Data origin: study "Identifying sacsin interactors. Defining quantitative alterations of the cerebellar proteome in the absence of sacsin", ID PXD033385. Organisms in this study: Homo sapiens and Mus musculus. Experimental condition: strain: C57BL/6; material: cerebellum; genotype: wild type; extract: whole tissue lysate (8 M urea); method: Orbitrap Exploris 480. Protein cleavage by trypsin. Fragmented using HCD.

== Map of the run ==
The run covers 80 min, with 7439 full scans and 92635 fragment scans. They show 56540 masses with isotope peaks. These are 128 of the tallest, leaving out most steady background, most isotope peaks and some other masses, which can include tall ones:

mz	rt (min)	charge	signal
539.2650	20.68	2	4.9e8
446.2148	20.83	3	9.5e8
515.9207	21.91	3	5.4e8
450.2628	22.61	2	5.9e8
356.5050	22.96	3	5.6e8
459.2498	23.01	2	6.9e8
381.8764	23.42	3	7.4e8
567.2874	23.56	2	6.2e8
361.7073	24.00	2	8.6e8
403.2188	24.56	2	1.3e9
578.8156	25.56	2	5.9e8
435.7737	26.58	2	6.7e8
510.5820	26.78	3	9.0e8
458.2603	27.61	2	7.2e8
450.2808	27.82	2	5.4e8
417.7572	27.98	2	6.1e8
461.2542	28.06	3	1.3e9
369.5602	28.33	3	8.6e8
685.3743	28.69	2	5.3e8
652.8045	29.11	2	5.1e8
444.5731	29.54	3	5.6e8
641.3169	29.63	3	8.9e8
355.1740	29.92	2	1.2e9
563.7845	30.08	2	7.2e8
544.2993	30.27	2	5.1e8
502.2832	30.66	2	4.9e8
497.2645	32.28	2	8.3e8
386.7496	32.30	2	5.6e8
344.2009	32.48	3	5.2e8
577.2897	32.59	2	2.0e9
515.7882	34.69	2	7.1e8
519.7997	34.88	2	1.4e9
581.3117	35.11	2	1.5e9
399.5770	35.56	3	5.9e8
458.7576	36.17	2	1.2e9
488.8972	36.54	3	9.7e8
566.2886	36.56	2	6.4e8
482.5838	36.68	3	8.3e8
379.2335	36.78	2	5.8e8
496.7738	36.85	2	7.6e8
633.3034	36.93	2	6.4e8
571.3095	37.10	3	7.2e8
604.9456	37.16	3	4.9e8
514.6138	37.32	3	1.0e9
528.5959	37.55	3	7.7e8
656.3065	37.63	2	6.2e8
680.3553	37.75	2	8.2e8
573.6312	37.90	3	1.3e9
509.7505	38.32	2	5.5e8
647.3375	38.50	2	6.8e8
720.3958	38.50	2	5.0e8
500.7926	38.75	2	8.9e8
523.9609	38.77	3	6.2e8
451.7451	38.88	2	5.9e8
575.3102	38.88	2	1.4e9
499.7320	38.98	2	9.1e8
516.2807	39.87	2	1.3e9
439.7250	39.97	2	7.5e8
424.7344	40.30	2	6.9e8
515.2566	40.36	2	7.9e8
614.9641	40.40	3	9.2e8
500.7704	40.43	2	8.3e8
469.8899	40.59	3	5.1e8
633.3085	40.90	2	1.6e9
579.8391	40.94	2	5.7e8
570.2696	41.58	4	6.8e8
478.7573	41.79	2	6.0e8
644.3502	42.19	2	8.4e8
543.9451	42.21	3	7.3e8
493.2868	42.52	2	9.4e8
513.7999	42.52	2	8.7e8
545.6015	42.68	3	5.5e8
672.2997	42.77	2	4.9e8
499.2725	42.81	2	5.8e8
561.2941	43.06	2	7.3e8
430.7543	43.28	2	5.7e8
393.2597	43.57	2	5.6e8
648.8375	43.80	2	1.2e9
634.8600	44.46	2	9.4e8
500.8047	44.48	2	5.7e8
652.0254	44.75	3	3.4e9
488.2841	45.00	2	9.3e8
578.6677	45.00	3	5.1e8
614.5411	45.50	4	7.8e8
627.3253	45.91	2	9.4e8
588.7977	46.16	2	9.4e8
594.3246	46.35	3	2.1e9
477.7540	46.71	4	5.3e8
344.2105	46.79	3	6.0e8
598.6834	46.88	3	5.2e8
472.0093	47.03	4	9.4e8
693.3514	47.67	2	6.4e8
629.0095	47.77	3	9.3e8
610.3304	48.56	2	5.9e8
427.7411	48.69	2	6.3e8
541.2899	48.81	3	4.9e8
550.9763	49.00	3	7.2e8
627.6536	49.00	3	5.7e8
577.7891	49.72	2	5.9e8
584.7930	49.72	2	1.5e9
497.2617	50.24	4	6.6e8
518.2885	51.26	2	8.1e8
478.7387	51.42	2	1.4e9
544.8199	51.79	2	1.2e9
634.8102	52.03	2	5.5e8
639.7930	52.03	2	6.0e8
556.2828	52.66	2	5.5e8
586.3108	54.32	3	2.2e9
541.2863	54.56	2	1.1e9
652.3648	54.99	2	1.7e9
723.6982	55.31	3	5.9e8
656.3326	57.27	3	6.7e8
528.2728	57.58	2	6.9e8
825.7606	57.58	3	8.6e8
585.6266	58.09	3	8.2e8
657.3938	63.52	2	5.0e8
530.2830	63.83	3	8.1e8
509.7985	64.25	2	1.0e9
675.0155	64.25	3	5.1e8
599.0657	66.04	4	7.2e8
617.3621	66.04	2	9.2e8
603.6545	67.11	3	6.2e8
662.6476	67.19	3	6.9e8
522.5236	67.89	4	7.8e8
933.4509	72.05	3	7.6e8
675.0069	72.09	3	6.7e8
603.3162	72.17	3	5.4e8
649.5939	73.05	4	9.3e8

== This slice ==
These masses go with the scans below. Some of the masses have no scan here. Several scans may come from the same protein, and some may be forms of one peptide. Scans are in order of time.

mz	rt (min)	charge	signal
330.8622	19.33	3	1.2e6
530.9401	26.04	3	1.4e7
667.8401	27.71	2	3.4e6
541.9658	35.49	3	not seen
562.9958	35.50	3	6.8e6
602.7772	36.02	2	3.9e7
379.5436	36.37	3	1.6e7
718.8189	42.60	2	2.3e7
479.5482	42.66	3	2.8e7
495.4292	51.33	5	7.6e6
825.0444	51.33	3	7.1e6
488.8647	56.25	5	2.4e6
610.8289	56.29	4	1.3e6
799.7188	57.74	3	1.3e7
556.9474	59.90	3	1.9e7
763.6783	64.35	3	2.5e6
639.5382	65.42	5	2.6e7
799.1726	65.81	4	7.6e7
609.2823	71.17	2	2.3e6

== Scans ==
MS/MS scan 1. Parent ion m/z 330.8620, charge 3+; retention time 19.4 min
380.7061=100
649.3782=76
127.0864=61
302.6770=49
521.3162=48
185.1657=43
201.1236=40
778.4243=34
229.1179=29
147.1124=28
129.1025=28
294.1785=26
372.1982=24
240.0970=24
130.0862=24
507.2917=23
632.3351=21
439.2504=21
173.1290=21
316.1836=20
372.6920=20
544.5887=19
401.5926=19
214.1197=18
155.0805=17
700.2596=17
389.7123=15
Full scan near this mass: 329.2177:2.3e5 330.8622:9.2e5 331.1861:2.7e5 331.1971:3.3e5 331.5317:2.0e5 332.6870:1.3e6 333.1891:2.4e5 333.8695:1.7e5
Fragment matches: 380.71 -> y6-H2O++, 649.38 -> y5+, 521.32 -> y4+, 185.17 -> a2+, 201.12 -> internal VE-CO, 778.42 -> y6+, 229.12 -> internal VE, 147.11 -> y1+, 129.10 -> y1-H2O+, 130.09 -> y1-NH3+, 439.25 -> y7++, 389.71 -> y6++
Call: LVEQAFRK
Est. probability: 0.99
Source protein: Forkhead box protein K1 (Foxk1, P42128) (or a close relative)

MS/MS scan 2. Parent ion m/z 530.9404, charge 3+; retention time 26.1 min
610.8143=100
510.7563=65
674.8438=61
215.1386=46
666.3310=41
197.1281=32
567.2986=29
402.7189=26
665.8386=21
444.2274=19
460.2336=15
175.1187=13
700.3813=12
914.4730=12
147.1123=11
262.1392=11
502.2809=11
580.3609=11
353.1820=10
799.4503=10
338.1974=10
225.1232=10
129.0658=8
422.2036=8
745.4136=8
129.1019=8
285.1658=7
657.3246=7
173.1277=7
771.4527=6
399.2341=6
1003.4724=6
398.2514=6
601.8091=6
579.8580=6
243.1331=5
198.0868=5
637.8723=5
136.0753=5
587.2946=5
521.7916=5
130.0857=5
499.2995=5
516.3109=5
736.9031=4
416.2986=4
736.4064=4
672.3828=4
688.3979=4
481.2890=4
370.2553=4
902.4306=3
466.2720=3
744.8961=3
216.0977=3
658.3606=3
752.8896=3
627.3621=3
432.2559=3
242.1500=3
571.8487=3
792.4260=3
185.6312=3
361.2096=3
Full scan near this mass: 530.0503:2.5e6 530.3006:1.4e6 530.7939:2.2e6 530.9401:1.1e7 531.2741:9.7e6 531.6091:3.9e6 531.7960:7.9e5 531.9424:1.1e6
Fragment matches: 610.81 -> y11++, 510.76 -> y9++, 674.84 -> y12++, 215.14 -> a2+, 666.33 -> y12-NH3++, 567.30 -> y10++, 402.72 -> y7++, 665.84 -> y12-H2O++, 460.23 -> y8++, 175.12 -> y1+, 353.18 -> b3-H2O+, 338.20 -> y6++, 225.12 -> b2-H2O+, 601.81 -> y11-H2O++, 243.13 -> b2+, 198.09 -> internal QS-H2O, 902.43 -> y8-NH3+, 216.10 -> internal QS, 658.36 -> y6-NH3+, 432.26 -> y4+, 242.15 -> internal IQ
Call: EIQSITDESRGSIR
Est. probability: 0.99
Source protein: Solute carrier family 12 member 5 (Slc12a5, Q91V14)

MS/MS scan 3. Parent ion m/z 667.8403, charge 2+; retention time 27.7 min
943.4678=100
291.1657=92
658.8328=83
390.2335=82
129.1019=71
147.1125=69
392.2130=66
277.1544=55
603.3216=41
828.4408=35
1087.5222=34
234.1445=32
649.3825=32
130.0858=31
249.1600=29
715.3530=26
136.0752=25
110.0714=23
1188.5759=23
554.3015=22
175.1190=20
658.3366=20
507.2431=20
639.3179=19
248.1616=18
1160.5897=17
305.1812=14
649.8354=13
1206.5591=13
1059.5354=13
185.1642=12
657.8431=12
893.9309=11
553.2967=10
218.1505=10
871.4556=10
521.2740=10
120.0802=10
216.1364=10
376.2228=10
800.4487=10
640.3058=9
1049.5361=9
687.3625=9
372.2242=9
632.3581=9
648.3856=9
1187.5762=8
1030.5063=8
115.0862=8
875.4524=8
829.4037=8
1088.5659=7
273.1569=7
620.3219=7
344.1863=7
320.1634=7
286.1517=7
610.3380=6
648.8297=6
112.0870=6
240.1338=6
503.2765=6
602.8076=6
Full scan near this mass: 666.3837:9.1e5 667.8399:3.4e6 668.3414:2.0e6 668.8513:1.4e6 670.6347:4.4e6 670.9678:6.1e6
Fragment matches: 943.47 -> b8+, 658.83 -> precursor-H2O++, 129.10 -> y1-H2O+, 147.11 -> y1+, 392.21 -> y4+, 603.32 -> y11++, 828.44 -> b7+, 1087.52 -> b10+, 130.09 -> y1-NH3+, 715.35 -> b6+, 1188.58 -> b11+, 507.24 -> y5+, 248.16 -> y2+, 305.18 -> y3+, 800.45 -> a7+, 1049.54 -> y10+, 687.36 -> a6+, 1030.51 -> b9+, 620.32 -> y6+, 286.15 -> b2+, 112.09 -> imm. R-NH3
Call: ERVCNLIDSGTK
Est. probability: 0.99
Source protein: Methylmalonate-semialdehyde/malonate-semialdehyde dehydrogenase [acylating], mitochondrial (Aldh6a1, Q9EQ20)

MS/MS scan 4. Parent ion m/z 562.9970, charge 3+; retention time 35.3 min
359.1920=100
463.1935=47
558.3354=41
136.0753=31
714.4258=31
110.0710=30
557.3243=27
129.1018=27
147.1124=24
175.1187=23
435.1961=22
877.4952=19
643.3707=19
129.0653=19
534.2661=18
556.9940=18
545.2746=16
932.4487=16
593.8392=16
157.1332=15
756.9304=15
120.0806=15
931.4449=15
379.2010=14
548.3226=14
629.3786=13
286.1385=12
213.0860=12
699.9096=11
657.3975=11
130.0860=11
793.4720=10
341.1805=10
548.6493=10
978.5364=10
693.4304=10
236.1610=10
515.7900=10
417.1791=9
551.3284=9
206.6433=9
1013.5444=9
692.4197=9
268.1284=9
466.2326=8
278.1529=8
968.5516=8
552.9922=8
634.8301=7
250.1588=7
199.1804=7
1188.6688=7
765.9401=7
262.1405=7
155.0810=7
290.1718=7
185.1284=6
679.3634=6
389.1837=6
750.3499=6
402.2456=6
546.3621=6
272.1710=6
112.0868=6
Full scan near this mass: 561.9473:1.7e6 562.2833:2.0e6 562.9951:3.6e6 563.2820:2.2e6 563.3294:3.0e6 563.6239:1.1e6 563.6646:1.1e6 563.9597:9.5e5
Fragment matches: 558.34 -> y5+, 136.08 -> imm. Y, 714.43 -> y7+, 557.32 -> precursor-NH3+++, 175.12 -> y1+, 877.50 -> y8+, 643.37 -> b12++, 556.99 -> precursor-H2O+++, 593.84 -> b11++, 756.93 -> b14++, 120.08 -> b2-NH3++, 699.91 -> b13++, 657.40 -> y6+, 793.47 -> b7-NH3+, 978.54 -> y9+, 515.79 -> b9++, 206.64 -> b3++, 1013.54 -> b9-NH3+, 692.42 -> b6-NH3+, 250.16 -> b4++, 1188.67 -> y11+, 290.17 -> b5-NH3++, 402.25 -> y3+, 112.09 -> imm. R-NH3
Call: VRRSPLTYGVGVLNR
Est. probability: 0.99
Source protein: Heat shock 70 kDa protein 12A (Hspa12a, Q8K0U4) (or a close relative)

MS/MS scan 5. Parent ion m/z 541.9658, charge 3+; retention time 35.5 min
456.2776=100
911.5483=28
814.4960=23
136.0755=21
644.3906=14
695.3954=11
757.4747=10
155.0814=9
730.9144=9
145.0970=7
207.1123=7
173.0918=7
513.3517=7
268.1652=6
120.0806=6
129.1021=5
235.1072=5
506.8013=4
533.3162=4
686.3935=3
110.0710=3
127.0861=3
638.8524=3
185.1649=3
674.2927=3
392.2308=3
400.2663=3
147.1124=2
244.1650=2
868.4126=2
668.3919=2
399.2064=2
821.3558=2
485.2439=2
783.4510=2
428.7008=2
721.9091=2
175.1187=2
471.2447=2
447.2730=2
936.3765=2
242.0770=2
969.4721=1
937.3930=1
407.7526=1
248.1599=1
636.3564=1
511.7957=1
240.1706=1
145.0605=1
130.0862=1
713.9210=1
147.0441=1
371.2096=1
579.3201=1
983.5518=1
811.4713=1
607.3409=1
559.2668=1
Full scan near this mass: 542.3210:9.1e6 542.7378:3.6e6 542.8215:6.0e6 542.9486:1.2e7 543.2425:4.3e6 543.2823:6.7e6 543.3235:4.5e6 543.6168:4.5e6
Fragment matches: 136.08 -> imm. Y, 695.40 -> y12++, 730.91 -> y13++, 207.11 -> a2+, 129.10 -> y1-H2O+, 235.11 -> b2+, 686.39 -> y12-H2O++, 110.07 -> imm. H, 638.85 -> y11++, 147.11 -> y1+, 721.91 -> y13-H2O++, 248.16 -> y2+, 130.09 -> y1-NH3+, 579.32 -> y5+
Call: YALLRLEEGPPHTK
Est. probability: 0.99
Source protein: Solute carrier family 12 member 5 (Slc12a5, Q91V14) (or a close relative)

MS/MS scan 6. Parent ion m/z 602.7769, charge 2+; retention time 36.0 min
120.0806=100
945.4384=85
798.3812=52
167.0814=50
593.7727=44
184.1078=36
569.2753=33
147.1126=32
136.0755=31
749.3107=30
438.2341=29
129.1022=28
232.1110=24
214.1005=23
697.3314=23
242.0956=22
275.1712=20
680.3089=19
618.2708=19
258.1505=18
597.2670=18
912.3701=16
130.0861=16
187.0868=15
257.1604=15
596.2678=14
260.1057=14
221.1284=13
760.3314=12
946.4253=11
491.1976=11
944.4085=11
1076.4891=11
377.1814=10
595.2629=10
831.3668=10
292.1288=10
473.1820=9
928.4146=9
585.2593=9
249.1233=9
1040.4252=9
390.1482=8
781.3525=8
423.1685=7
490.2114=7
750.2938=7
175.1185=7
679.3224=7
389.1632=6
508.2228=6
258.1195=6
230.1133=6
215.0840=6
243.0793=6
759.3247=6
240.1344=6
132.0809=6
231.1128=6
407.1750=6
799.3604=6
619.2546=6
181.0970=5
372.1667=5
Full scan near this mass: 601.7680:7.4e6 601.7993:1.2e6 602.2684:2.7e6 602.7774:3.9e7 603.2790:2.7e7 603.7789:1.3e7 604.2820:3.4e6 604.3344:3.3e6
Fragment matches: 120.08 -> imm. F, 798.38 -> y6+, 593.77 -> precursor-H2O++, 569.28 -> y4+, 147.11 -> y1+, 136.08 -> imm. Y, 749.31 -> b6-H2O+, 438.23 -> y3+, 129.10 -> y1-H2O+, 232.11 -> a2+, 697.33 -> y5+, 242.10 -> b2-H2O+, 275.17 -> y2+, 680.31 -> y5-NH3+, 618.27 -> b5-H2O+, 912.37 -> b7-H2O+, 130.09 -> y1-NH3+, 257.16 -> y2-H2O+, 260.11 -> b2+, 221.13 -> internal FT-CO, 491.20 -> b4-NH3+, 1076.49 -> y8+, 377.18 -> internal FTQ, 292.13 -> internal YQ, 928.41 -> y7-NH3+, 249.12 -> internal FT, 1040.43 -> b8-H2O+, 390.15 -> b3-NH3+, 781.35 -> y6-NH3+, 423.17 -> internal QMY, 490.21 -> b4-H2O+, 750.29 -> b6-NH3+, 389.16 -> b3-H2O+, 508.22 -> b4+, 230.11 -> internal TQ, 243.08 -> b2-NH3+, 231.11 -> internal FT-H2O, 407.18 -> b3+, 619.25 -> b5-NH3+
Call: QMFTQMYQK
Est. probability: 0.99
Source protein: Annexin A7 (Anxa7, Q07076)

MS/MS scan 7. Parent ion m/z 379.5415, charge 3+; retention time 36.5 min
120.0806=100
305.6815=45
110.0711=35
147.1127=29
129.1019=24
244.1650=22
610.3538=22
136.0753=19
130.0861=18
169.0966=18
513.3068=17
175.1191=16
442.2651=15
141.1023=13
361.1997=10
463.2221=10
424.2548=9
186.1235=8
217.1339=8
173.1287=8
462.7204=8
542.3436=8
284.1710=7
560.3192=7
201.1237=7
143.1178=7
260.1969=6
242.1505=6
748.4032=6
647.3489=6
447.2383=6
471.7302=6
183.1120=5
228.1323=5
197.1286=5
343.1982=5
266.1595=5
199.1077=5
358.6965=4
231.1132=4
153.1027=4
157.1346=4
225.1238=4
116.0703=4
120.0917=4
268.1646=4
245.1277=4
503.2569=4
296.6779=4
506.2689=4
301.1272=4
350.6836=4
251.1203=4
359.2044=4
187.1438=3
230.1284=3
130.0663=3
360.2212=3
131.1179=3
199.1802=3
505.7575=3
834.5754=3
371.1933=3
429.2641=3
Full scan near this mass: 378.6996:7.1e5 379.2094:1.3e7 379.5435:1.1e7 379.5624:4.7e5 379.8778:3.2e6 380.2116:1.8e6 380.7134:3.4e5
Fragment matches: 120.08 -> imm. F, 110.07 -> imm. H, 147.11 -> y1+, 129.10 -> y1-H2O+, 136.08 -> imm. Y, 130.09 -> y1-NH3+, 284.17 -> y2+, 560.32 -> y4+, 242.15 -> b2+, 748.40 -> y6+, 647.35 -> y5+, 447.24 -> y3+, 266.16 -> y2-H2O+, 225.12 -> b2-NH3+, 503.26 -> y8-H2O++
Call: IQFTSLYHK
Est. probability: 0.98
Source protein: Forkhead box protein K1 (Foxk1, P42128)

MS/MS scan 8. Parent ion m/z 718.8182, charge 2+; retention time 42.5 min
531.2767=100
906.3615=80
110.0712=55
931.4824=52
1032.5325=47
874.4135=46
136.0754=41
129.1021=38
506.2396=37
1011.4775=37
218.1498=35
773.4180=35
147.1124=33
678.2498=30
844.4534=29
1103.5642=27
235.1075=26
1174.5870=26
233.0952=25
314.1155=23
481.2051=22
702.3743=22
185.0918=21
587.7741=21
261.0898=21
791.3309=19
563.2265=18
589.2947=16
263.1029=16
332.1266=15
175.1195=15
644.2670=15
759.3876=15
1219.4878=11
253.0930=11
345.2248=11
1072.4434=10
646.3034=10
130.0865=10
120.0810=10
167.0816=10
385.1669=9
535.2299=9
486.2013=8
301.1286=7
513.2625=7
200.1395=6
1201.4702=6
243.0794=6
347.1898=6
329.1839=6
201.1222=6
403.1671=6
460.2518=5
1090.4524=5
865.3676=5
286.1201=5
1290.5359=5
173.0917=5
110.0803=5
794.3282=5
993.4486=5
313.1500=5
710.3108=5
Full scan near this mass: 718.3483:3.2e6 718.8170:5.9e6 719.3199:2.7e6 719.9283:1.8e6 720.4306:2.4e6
Fragment matches: 531.28 -> y5+, 906.36 -> b7+, 110.07 -> imm. H, 874.41 -> y8+, 136.08 -> imm. Y, 129.10 -> y1-H2O+, 506.24 -> y9++, 1011.48 -> y9+, 218.15 -> y2+, 147.11 -> y1+, 678.25 -> b5+, 235.11 -> a2+, 481.21 -> internal HDLD, 185.09 -> internal PS, 587.77 -> y10++, 791.33 -> b6+, 563.23 -> b4+, 263.10 -> b2+, 759.39 -> y7+, 1219.49 -> b10+, 253.09 -> internal HD, 1072.44 -> b9-H2O+, 646.30 -> y6+, 130.09 -> y1-NH3+, 120.08 -> imm. F, 167.08 -> internal PS-H2O, 535.23 -> a4+, 301.13 -> internal YH, 513.26 -> y5-H2O+, 200.14 -> y2-H2O+, 1201.47 -> b10-H2O+, 347.19 -> y3+, 329.18 -> y3-H2O+, 201.12 -> y2-NH3+, 1090.45 -> b9+, 1290.54 -> b11+, 710.31 -> precursor-NH3++
Call: DFYHDLDPSEAK
Est. probability: 0.99
Source protein: Heat shock 70 kDa protein 12A (Hspa12a, Q8K0U4)

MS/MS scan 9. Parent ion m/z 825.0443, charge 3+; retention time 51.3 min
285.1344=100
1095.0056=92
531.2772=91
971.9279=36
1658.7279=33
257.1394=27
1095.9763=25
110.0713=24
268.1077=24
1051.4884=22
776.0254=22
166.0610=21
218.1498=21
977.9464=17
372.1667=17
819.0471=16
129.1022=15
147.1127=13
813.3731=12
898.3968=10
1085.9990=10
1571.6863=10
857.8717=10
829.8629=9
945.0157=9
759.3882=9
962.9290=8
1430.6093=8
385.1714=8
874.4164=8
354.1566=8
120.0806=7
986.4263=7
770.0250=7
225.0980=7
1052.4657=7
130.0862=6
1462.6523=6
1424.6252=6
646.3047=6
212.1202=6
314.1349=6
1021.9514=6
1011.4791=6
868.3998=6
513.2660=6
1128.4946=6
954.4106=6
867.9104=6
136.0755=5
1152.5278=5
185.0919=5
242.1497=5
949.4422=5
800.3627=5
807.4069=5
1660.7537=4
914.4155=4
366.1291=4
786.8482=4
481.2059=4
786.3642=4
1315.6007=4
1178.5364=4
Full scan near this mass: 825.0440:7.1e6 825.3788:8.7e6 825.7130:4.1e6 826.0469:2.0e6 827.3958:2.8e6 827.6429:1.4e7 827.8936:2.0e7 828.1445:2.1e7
Compared with scan 8, the neutral mass is about 1036.49 Da heavier. Recurring here: that scan's y1+, y2+, y5+, y6+, y7+, y8+ and y9+.
Fragment matches: 285.13 -> b2+, 1095.01 -> y19++, 531.28 -> y5+, 971.93 -> b16++, 257.14 -> a2+, 110.07 -> imm. H, 1051.49 -> y18++, 776.03 -> y20+++, 218.15 -> y2+, 977.95 -> y17++, 372.17 -> b3+, 819.05 -> precursor-H2O+++, 129.10 -> y1-H2O+, 147.11 -> y1+, 1086.00 -> y19-H2O++, 857.87 -> b14++, 759.39 -> y7+, 962.93 -> b16-H2O++, 385.17 -> internal PSEA, 874.42 -> y8+, 354.16 -> b3-H2O+, 120.08 -> imm. F, 225.10 -> internal HS, 130.09 -> y1-NH3+, 1462.65 -> b12+, 646.30 -> y6+, 314.13 -> internal PSE, 1011.48 -> y9+, 513.27 -> y5-H2O+, 1128.49 -> b19++, 867.91 -> y15++, 136.08 -> imm. Y, 1152.53 -> b10+, 185.09 -> internal PS, 949.44 -> y16++, 800.36 -> b13++, 914.42 -> b15++, 481.21 -> internal HDLD
Call: FHSFGYAARDFYHDLDPSEAK
Est. probability: 0.99
Source protein: Heat shock 70 kDa protein 12A (Hspa12a, Q8K0U4)

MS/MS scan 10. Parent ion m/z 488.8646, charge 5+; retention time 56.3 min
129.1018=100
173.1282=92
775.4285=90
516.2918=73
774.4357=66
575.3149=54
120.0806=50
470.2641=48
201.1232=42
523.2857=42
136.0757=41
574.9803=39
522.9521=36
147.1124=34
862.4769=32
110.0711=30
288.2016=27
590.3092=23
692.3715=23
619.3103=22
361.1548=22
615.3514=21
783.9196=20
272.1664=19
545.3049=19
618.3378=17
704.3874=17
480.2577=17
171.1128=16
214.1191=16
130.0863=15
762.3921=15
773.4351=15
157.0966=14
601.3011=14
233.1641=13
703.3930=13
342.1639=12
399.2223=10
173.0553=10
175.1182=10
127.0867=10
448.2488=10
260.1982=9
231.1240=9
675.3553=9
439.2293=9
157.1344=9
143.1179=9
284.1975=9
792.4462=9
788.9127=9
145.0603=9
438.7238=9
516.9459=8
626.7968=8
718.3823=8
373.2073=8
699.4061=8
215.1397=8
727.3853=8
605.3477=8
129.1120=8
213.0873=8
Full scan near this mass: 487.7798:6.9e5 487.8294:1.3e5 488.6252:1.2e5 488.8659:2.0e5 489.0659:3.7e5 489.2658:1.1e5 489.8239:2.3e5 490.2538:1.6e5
Fragment matches: 129.10 -> y1-H2O+, 774.44 -> y7-H2O+, 575.31 -> y15+++ isotope, 470.26 -> y4+, 523.29 -> y13+++ isotope, 136.08 -> imm. Y, 574.98 -> y15+++, 522.95 -> y13+++, 147.11 -> y1+, 110.07 -> imm. H, 619.31 -> b6+, 783.92 -> y13++, 214.12 -> internal GVG, 130.09 -> y1-NH3+, 157.10 -> a2+, 601.30 -> b6-H2O+, 399.22 -> b4+, 792.45 -> y7+, 718.38 -> b7+, 373.21 -> y3+, 727.39 -> y12++, 129.11 -> imm. R
Call: SPLTYGVGVLNRYVEGKHPPEK
Est. probability: 0.90
Source protein: Heat shock 70 kDa protein 12A (Hspa12a, Q8K0U4)

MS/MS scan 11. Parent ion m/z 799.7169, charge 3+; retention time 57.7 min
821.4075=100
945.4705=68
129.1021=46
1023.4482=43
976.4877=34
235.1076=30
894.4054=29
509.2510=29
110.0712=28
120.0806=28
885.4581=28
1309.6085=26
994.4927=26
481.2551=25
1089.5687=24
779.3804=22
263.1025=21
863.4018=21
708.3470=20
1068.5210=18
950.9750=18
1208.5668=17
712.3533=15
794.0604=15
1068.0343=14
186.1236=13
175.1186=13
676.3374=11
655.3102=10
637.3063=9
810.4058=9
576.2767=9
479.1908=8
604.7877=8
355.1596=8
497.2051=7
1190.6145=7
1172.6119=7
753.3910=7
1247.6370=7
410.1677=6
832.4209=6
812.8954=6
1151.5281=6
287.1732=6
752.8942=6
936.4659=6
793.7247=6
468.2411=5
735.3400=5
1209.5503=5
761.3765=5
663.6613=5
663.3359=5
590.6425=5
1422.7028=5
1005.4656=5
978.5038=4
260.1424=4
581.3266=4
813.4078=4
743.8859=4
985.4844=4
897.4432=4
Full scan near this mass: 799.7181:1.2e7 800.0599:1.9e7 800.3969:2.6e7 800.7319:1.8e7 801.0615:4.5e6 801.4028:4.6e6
Fragment matches: 821.41 -> y13++, 235.11 -> a2+, 120.08 -> imm. F, 885.46 -> y14++, 994.49 -> y16++, 263.10 -> b2+, 950.98 -> y15++, 712.35 -> y17+++, 794.06 -> precursor-H2O+++ isotope, 1068.03 -> y17++, 175.12 -> y1+, 479.19 -> b4-H2O+, 497.21 -> b4+, 410.17 -> b3+, 812.90 -> y13-NH3++, 793.72 -> precursor-H2O+++, 761.38 -> y18+++, 985.48 -> y16-H2O++
Call: DFFSMKPEWENLNQSNVRR
Est. probability: 0.90
Source protein: Solute carrier family 12 member 5 (Slc12a5, Q91V14)

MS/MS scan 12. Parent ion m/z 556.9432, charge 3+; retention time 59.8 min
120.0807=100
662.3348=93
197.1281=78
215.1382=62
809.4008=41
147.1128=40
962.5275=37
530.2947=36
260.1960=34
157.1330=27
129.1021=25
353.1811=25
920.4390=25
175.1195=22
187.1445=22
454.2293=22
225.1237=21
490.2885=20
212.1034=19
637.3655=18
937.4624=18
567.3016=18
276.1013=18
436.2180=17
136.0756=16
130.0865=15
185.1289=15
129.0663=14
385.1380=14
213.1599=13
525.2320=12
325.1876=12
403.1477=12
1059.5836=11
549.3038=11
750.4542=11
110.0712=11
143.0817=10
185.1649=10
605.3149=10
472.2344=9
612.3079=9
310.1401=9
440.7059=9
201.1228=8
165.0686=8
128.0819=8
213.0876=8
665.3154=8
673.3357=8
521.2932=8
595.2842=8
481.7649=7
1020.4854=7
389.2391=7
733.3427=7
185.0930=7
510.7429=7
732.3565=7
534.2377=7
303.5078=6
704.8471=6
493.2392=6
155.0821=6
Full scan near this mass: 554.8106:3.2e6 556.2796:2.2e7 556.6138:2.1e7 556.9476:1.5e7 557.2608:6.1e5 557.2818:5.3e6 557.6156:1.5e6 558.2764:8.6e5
Fragment matches: 120.08 -> imm. F, 662.33 -> y6+, 215.14 -> a2+, 809.40 -> y7+, 147.11 -> y1+, 260.20 -> y2+, 129.10 -> y1-H2O+, 353.18 -> b3-H2O+, 920.44 -> y8-NH3+, 454.23 -> b4-H2O+, 225.12 -> b2-H2O+, 490.29 -> y4+, 937.46 -> y8+, 276.10 -> internal M(+15.99)Q, 130.09 -> y1-NH3+, 403.15 -> internal GDTE, 605.31 -> y5+, 472.23 -> b4+, 389.24 -> y3+, 732.36 -> b6+, 534.24 -> y9-NH3++, 704.85 -> y12-H2O++
Call: EIQTLM(+15.99)QFGDTEIK
Est. probability: 0.50
Alternatives: EIQTIM(+15.99)QFGDTEIK (0.50)
Source protein: Heat shock 70 kDa protein 12A (Hspa12a, Q8K0U4)
Likely interfering peptide: AANNGALPPDLSYIVR, 3+, precursor 557.63. Ions: 143.08 -> b2+, 175.12 -> y1+, 612.31 -> b7+, 637.37 -> y5+, 750.45 -> y6+, 962.53 -> y8+, 1059.58 -> y9+

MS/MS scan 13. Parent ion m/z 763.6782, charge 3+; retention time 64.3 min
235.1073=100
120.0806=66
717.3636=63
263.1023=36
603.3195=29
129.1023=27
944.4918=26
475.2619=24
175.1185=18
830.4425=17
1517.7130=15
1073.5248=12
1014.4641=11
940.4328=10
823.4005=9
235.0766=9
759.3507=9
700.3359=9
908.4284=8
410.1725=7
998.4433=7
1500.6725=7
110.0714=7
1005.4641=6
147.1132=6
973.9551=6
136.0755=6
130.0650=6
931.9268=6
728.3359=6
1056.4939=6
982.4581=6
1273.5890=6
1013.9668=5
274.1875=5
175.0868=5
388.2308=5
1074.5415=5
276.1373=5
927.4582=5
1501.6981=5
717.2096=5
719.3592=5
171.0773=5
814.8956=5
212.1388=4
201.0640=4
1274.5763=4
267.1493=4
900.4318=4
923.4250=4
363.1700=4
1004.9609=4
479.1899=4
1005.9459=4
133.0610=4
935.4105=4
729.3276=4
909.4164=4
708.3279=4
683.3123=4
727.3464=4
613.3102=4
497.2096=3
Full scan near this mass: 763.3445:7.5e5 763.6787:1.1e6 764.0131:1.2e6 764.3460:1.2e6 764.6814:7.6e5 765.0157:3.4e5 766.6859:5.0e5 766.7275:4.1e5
Relative to scan 11, the neutral mass is about 108.12 Da lighter. Shared peaks include scan 11's b2+, b3+ and y1+. Moved by the same mass, divided by the ion's charge: scan 11's y16++ to 940.43 (y15++ here), y17++ to 1013.97 (y16++ here).
Fragment matches: 235.11 -> a2+, 120.08 -> imm. F, 717.36 -> y6+, 263.10 -> b2+, 603.32 -> y5+, 944.49 -> y8+, 475.26 -> y4+, 175.12 -> y1+, 830.44 -> y7+, 1517.71 -> y12+, 1073.52 -> y9+, 1014.46 -> y16++ isotope, 940.43 -> y15++, 823.40 -> y13++, 235.08 -> internal SM(+15.99), 759.35 -> y12++, 700.34 -> y6-NH3+, 908.43 -> y15-CH4SO++, 410.17 -> b3+, 1500.67 -> y12-NH3+, 1005.46 -> y16-NH3++, 931.93 -> y15-NH3++, 1056.49 -> y9-NH3+, 1273.59 -> y10-H2O+, 1013.97 -> y16++, 274.19 -> y2+, 388.23 -> y3+, 276.14 -> internal M(+15.99)K, 927.46 -> y8-NH3+, 814.90 -> y13-NH3++, 1274.58 -> y10-NH3+, 363.17 -> internal SM(+15.99)K, 1004.96 -> y16-H2O++, 479.19 -> b4-H2O+
Call: DFFSM(+15.99)KPEW(+31.99)ENLNQSNVR
Est. probability: 0.90
Source protein: Solute carrier family 12 member 5 (Slc12a5, Q91V14)

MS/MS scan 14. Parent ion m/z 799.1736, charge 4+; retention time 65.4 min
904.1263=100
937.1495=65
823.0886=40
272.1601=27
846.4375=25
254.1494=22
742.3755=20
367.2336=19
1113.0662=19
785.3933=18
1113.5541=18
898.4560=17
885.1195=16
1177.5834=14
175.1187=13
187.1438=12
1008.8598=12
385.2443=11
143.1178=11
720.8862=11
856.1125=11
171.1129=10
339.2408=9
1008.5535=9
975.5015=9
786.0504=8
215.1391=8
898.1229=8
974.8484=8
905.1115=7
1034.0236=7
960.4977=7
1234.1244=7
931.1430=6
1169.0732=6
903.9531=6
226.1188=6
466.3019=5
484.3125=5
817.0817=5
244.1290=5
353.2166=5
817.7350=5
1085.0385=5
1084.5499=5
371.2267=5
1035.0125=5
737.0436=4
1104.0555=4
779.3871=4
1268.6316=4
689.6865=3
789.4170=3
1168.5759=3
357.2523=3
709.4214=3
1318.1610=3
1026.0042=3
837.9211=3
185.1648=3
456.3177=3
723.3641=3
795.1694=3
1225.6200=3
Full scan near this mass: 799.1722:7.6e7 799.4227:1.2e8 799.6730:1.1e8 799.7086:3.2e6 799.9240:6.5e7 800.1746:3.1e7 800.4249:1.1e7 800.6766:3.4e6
Fragment matches: 904.13 -> y24+++, 937.15 -> y25+++, 823.09 -> y21+++, 272.16 -> b3+, 846.44 -> y14++, 254.15 -> b3-H2O+, 742.38 -> y19+++, 367.23 -> b4-H2O+, 1113.07 -> y19++, 785.39 -> y20+++, 885.12 -> y23+++, 1177.58 -> y20++, 175.12 -> y1+, 187.14 -> internal LT-CO, 385.24 -> b4+, 143.12 -> a2+, 720.89 -> y12++, 856.11 -> y22+++, 171.11 -> b2+, 215.14 -> internal LT, 974.85 -> y26+++, 1034.02 -> y17++, 960.50 -> y16++, 1234.12 -> y21++, 1169.07 -> y20-NH3++, 903.95 -> y15++, 226.12 -> internal PQ, 466.30 -> b5-H2O+, 484.31 -> b5+, 244.13 -> internal VGS, 1084.55 -> y18++, 371.23 -> internal TIVG, 1104.06 -> y19-H2O++, 689.69 -> y17+++, 789.42 -> y6+, 1168.58 -> y20-H2O++, 357.25 -> a4+, 709.42 -> b8-H2O+, 1318.16 -> y23-H2O++, 837.92 -> y14-NH3++, 456.32 -> a5+, 723.36 -> y18+++, 1225.62 -> y21-NH3++
Call: GLTIVGSVLEGTFLDNHPQAQRAEESIRR
Est. probability: 0.99
Source protein: Solute carrier family 12 member 5 (Slc12a5, Q91V14)

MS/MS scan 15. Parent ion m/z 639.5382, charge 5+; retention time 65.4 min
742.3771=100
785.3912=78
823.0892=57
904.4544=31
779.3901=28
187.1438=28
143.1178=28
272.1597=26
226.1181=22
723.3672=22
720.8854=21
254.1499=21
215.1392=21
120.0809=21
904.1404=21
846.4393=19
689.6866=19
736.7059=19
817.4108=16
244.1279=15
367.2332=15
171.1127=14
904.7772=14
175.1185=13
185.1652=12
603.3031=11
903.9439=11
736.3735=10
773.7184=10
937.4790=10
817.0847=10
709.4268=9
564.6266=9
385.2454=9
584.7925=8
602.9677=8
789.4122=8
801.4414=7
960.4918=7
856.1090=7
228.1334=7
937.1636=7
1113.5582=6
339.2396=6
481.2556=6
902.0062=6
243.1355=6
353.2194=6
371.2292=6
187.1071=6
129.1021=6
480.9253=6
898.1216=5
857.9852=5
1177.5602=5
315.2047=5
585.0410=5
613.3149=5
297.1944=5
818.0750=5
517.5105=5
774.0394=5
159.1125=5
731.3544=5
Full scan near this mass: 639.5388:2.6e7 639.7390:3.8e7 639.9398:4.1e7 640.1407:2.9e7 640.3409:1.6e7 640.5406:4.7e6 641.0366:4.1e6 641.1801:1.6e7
Same neutral mass as scan 14, in a different charge state and at about the same time. The peaks in common include scan 14's y15++, y16++, y17+++, y18+++, y19+++, y20+++, y21+++ and y22+++.
Fragment matches: 742.38 -> y19+++, 785.39 -> y20+++, 823.09 -> y21+++, 187.14 -> internal LT-CO, 143.12 -> a2+, 272.16 -> b3+, 226.12 -> internal PQ, 723.37 -> y18+++, 720.89 -> y12++, 254.15 -> b3-H2O+, 215.14 -> internal LT, 120.08 -> imm. F, 846.44 -> y14++, 689.69 -> y17+++, 244.13 -> internal VGS, 367.23 -> b4-H2O+, 171.11 -> b2+, 175.12 -> y1+, 603.30 -> y15+++ isotope, 903.94 -> y15++, 709.43 -> b8-H2O+, 564.63 -> y14+++, 385.25 -> b4+, 602.97 -> y15+++, 789.41 -> y6+, 960.49 -> y16++, 856.11 -> y22+++, 481.26 -> y12+++ isotope, 243.14 -> internal LE, 371.23 -> internal TIVG, 187.11 -> internal SV, 480.93 -> y12+++, 159.11 -> internal SV-CO
Call: GLTIVGSVLEGTFLDNHPQAQRAEESIRR
Est. probability: 0.99
Source protein: Solute carrier family 12 member 5 (Slc12a5, Q91V14)

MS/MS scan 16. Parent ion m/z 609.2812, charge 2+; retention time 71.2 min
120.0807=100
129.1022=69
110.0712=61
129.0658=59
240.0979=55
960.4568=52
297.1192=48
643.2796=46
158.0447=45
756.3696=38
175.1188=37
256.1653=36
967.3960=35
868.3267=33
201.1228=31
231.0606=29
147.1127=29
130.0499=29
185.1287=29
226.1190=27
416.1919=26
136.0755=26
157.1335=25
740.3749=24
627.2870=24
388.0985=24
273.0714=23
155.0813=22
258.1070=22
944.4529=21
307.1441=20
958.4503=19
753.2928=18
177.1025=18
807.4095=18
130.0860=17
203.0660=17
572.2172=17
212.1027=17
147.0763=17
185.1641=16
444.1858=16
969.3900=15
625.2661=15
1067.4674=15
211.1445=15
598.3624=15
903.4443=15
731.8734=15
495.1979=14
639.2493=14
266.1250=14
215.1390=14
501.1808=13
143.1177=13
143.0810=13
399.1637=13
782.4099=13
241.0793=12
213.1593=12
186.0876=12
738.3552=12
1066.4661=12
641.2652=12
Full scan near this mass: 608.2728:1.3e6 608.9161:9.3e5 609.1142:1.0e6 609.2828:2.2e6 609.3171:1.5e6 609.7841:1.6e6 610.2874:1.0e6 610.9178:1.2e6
Fragment matches: 120.08 -> imm. F, 240.10 -> b2-H2O+, 960.46 -> y7+, 297.12 -> b3-H2O+, 643.28 -> y4+, 756.37 -> y5+, 175.12 -> y1+, 136.08 -> imm. Y, 258.11 -> b2+, 444.19 -> b4-H2O+, 625.27 -> y4-H2O+, 903.44 -> y6+, 241.08 -> b2-NH3+, 738.36 -> y5-H2O+
Call: EQGFLSYW(+31.99)R
Est. probability: 0.85
Alternatives: another sequence or form (0.15)
Source protein: ADP/ATP translocase 4 (Slc25a31, Q3V132)

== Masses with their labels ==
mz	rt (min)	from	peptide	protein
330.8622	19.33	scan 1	LVEQAFRK	Foxk1 (or a close relative)
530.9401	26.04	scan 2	EIQSITDESRGSIR	Slc12a5
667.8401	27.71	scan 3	ERVCNLIDSGTK	Aldh6a1
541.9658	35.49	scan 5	YALLRLEEGPPHTK	Slc12a5 (or a close relative)
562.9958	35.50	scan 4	VRRSPLTYGVGVLNR	Hspa12a (or a close relative)
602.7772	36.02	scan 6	QMFTQMYQK	Anxa7
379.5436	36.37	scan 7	IQFTSLYHK	Foxk1
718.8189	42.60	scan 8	DFYHDLDPSEAK	Hspa12a
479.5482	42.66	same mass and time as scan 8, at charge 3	DFYHDLDPSEAK	Hspa12a
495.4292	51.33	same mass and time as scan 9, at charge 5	FHSFGYAARDFYHDLDPSEAK	Hspa12a
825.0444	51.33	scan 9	FHSFGYAARDFYHDLDPSEAK	Hspa12a
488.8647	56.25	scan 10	SPLTYGVGVLNRYVEGKHPPEK	Hspa12a
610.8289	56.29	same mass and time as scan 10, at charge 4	SPLTYGVGVLNRYVEGKHPPEK	Hspa12a
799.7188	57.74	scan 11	DFFSMKPEWENLNQSNVRR	Slc12a5
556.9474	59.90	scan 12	EIQTLM(+15.99)QFGDTEIK (I or L uncertain)	Hspa12a
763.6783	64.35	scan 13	DFFSM(+15.99)KPEW(+31.99)ENLNQSNVR	Slc12a5
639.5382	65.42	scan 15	GLTIVGSVLEGTFLDNHPQAQRAEESIRR	Slc12a5
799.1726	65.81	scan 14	GLTIVGSVLEGTFLDNHPQAQRAEESIRR	Slc12a5
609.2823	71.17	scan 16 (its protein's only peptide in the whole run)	EQGFLSYW(+31.99)R	Slc25a31 (rests on one peptide)

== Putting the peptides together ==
- Scans 1 and 7: 2 peptides of Forkhead box protein K1 (Foxk1, P42128). These scans cover residues 185-193 and 375-382 of its 719 residues. 1 of the peptides could also come from a close relative.
- Scans 2, 5, 11, 13, 14 and 15: 5 peptides of Solute carrier family 12 member 5 (Slc12a5, Q91V14). These scans cover residues 678-691, 726-754, 952-965 and 1053-1071 of its 1138 residues. 1 of the peptides could also come from a close relative.
- Scans 4, 8, 9, 10 and 12: 5 peptides of Heat shock 70 kDa protein 12A (Hspa12a, Q8K0U4). These scans cover residues 111-131, 530-554 and 641-654 of its 675 residues. 1 of the peptides could also come from a close relative.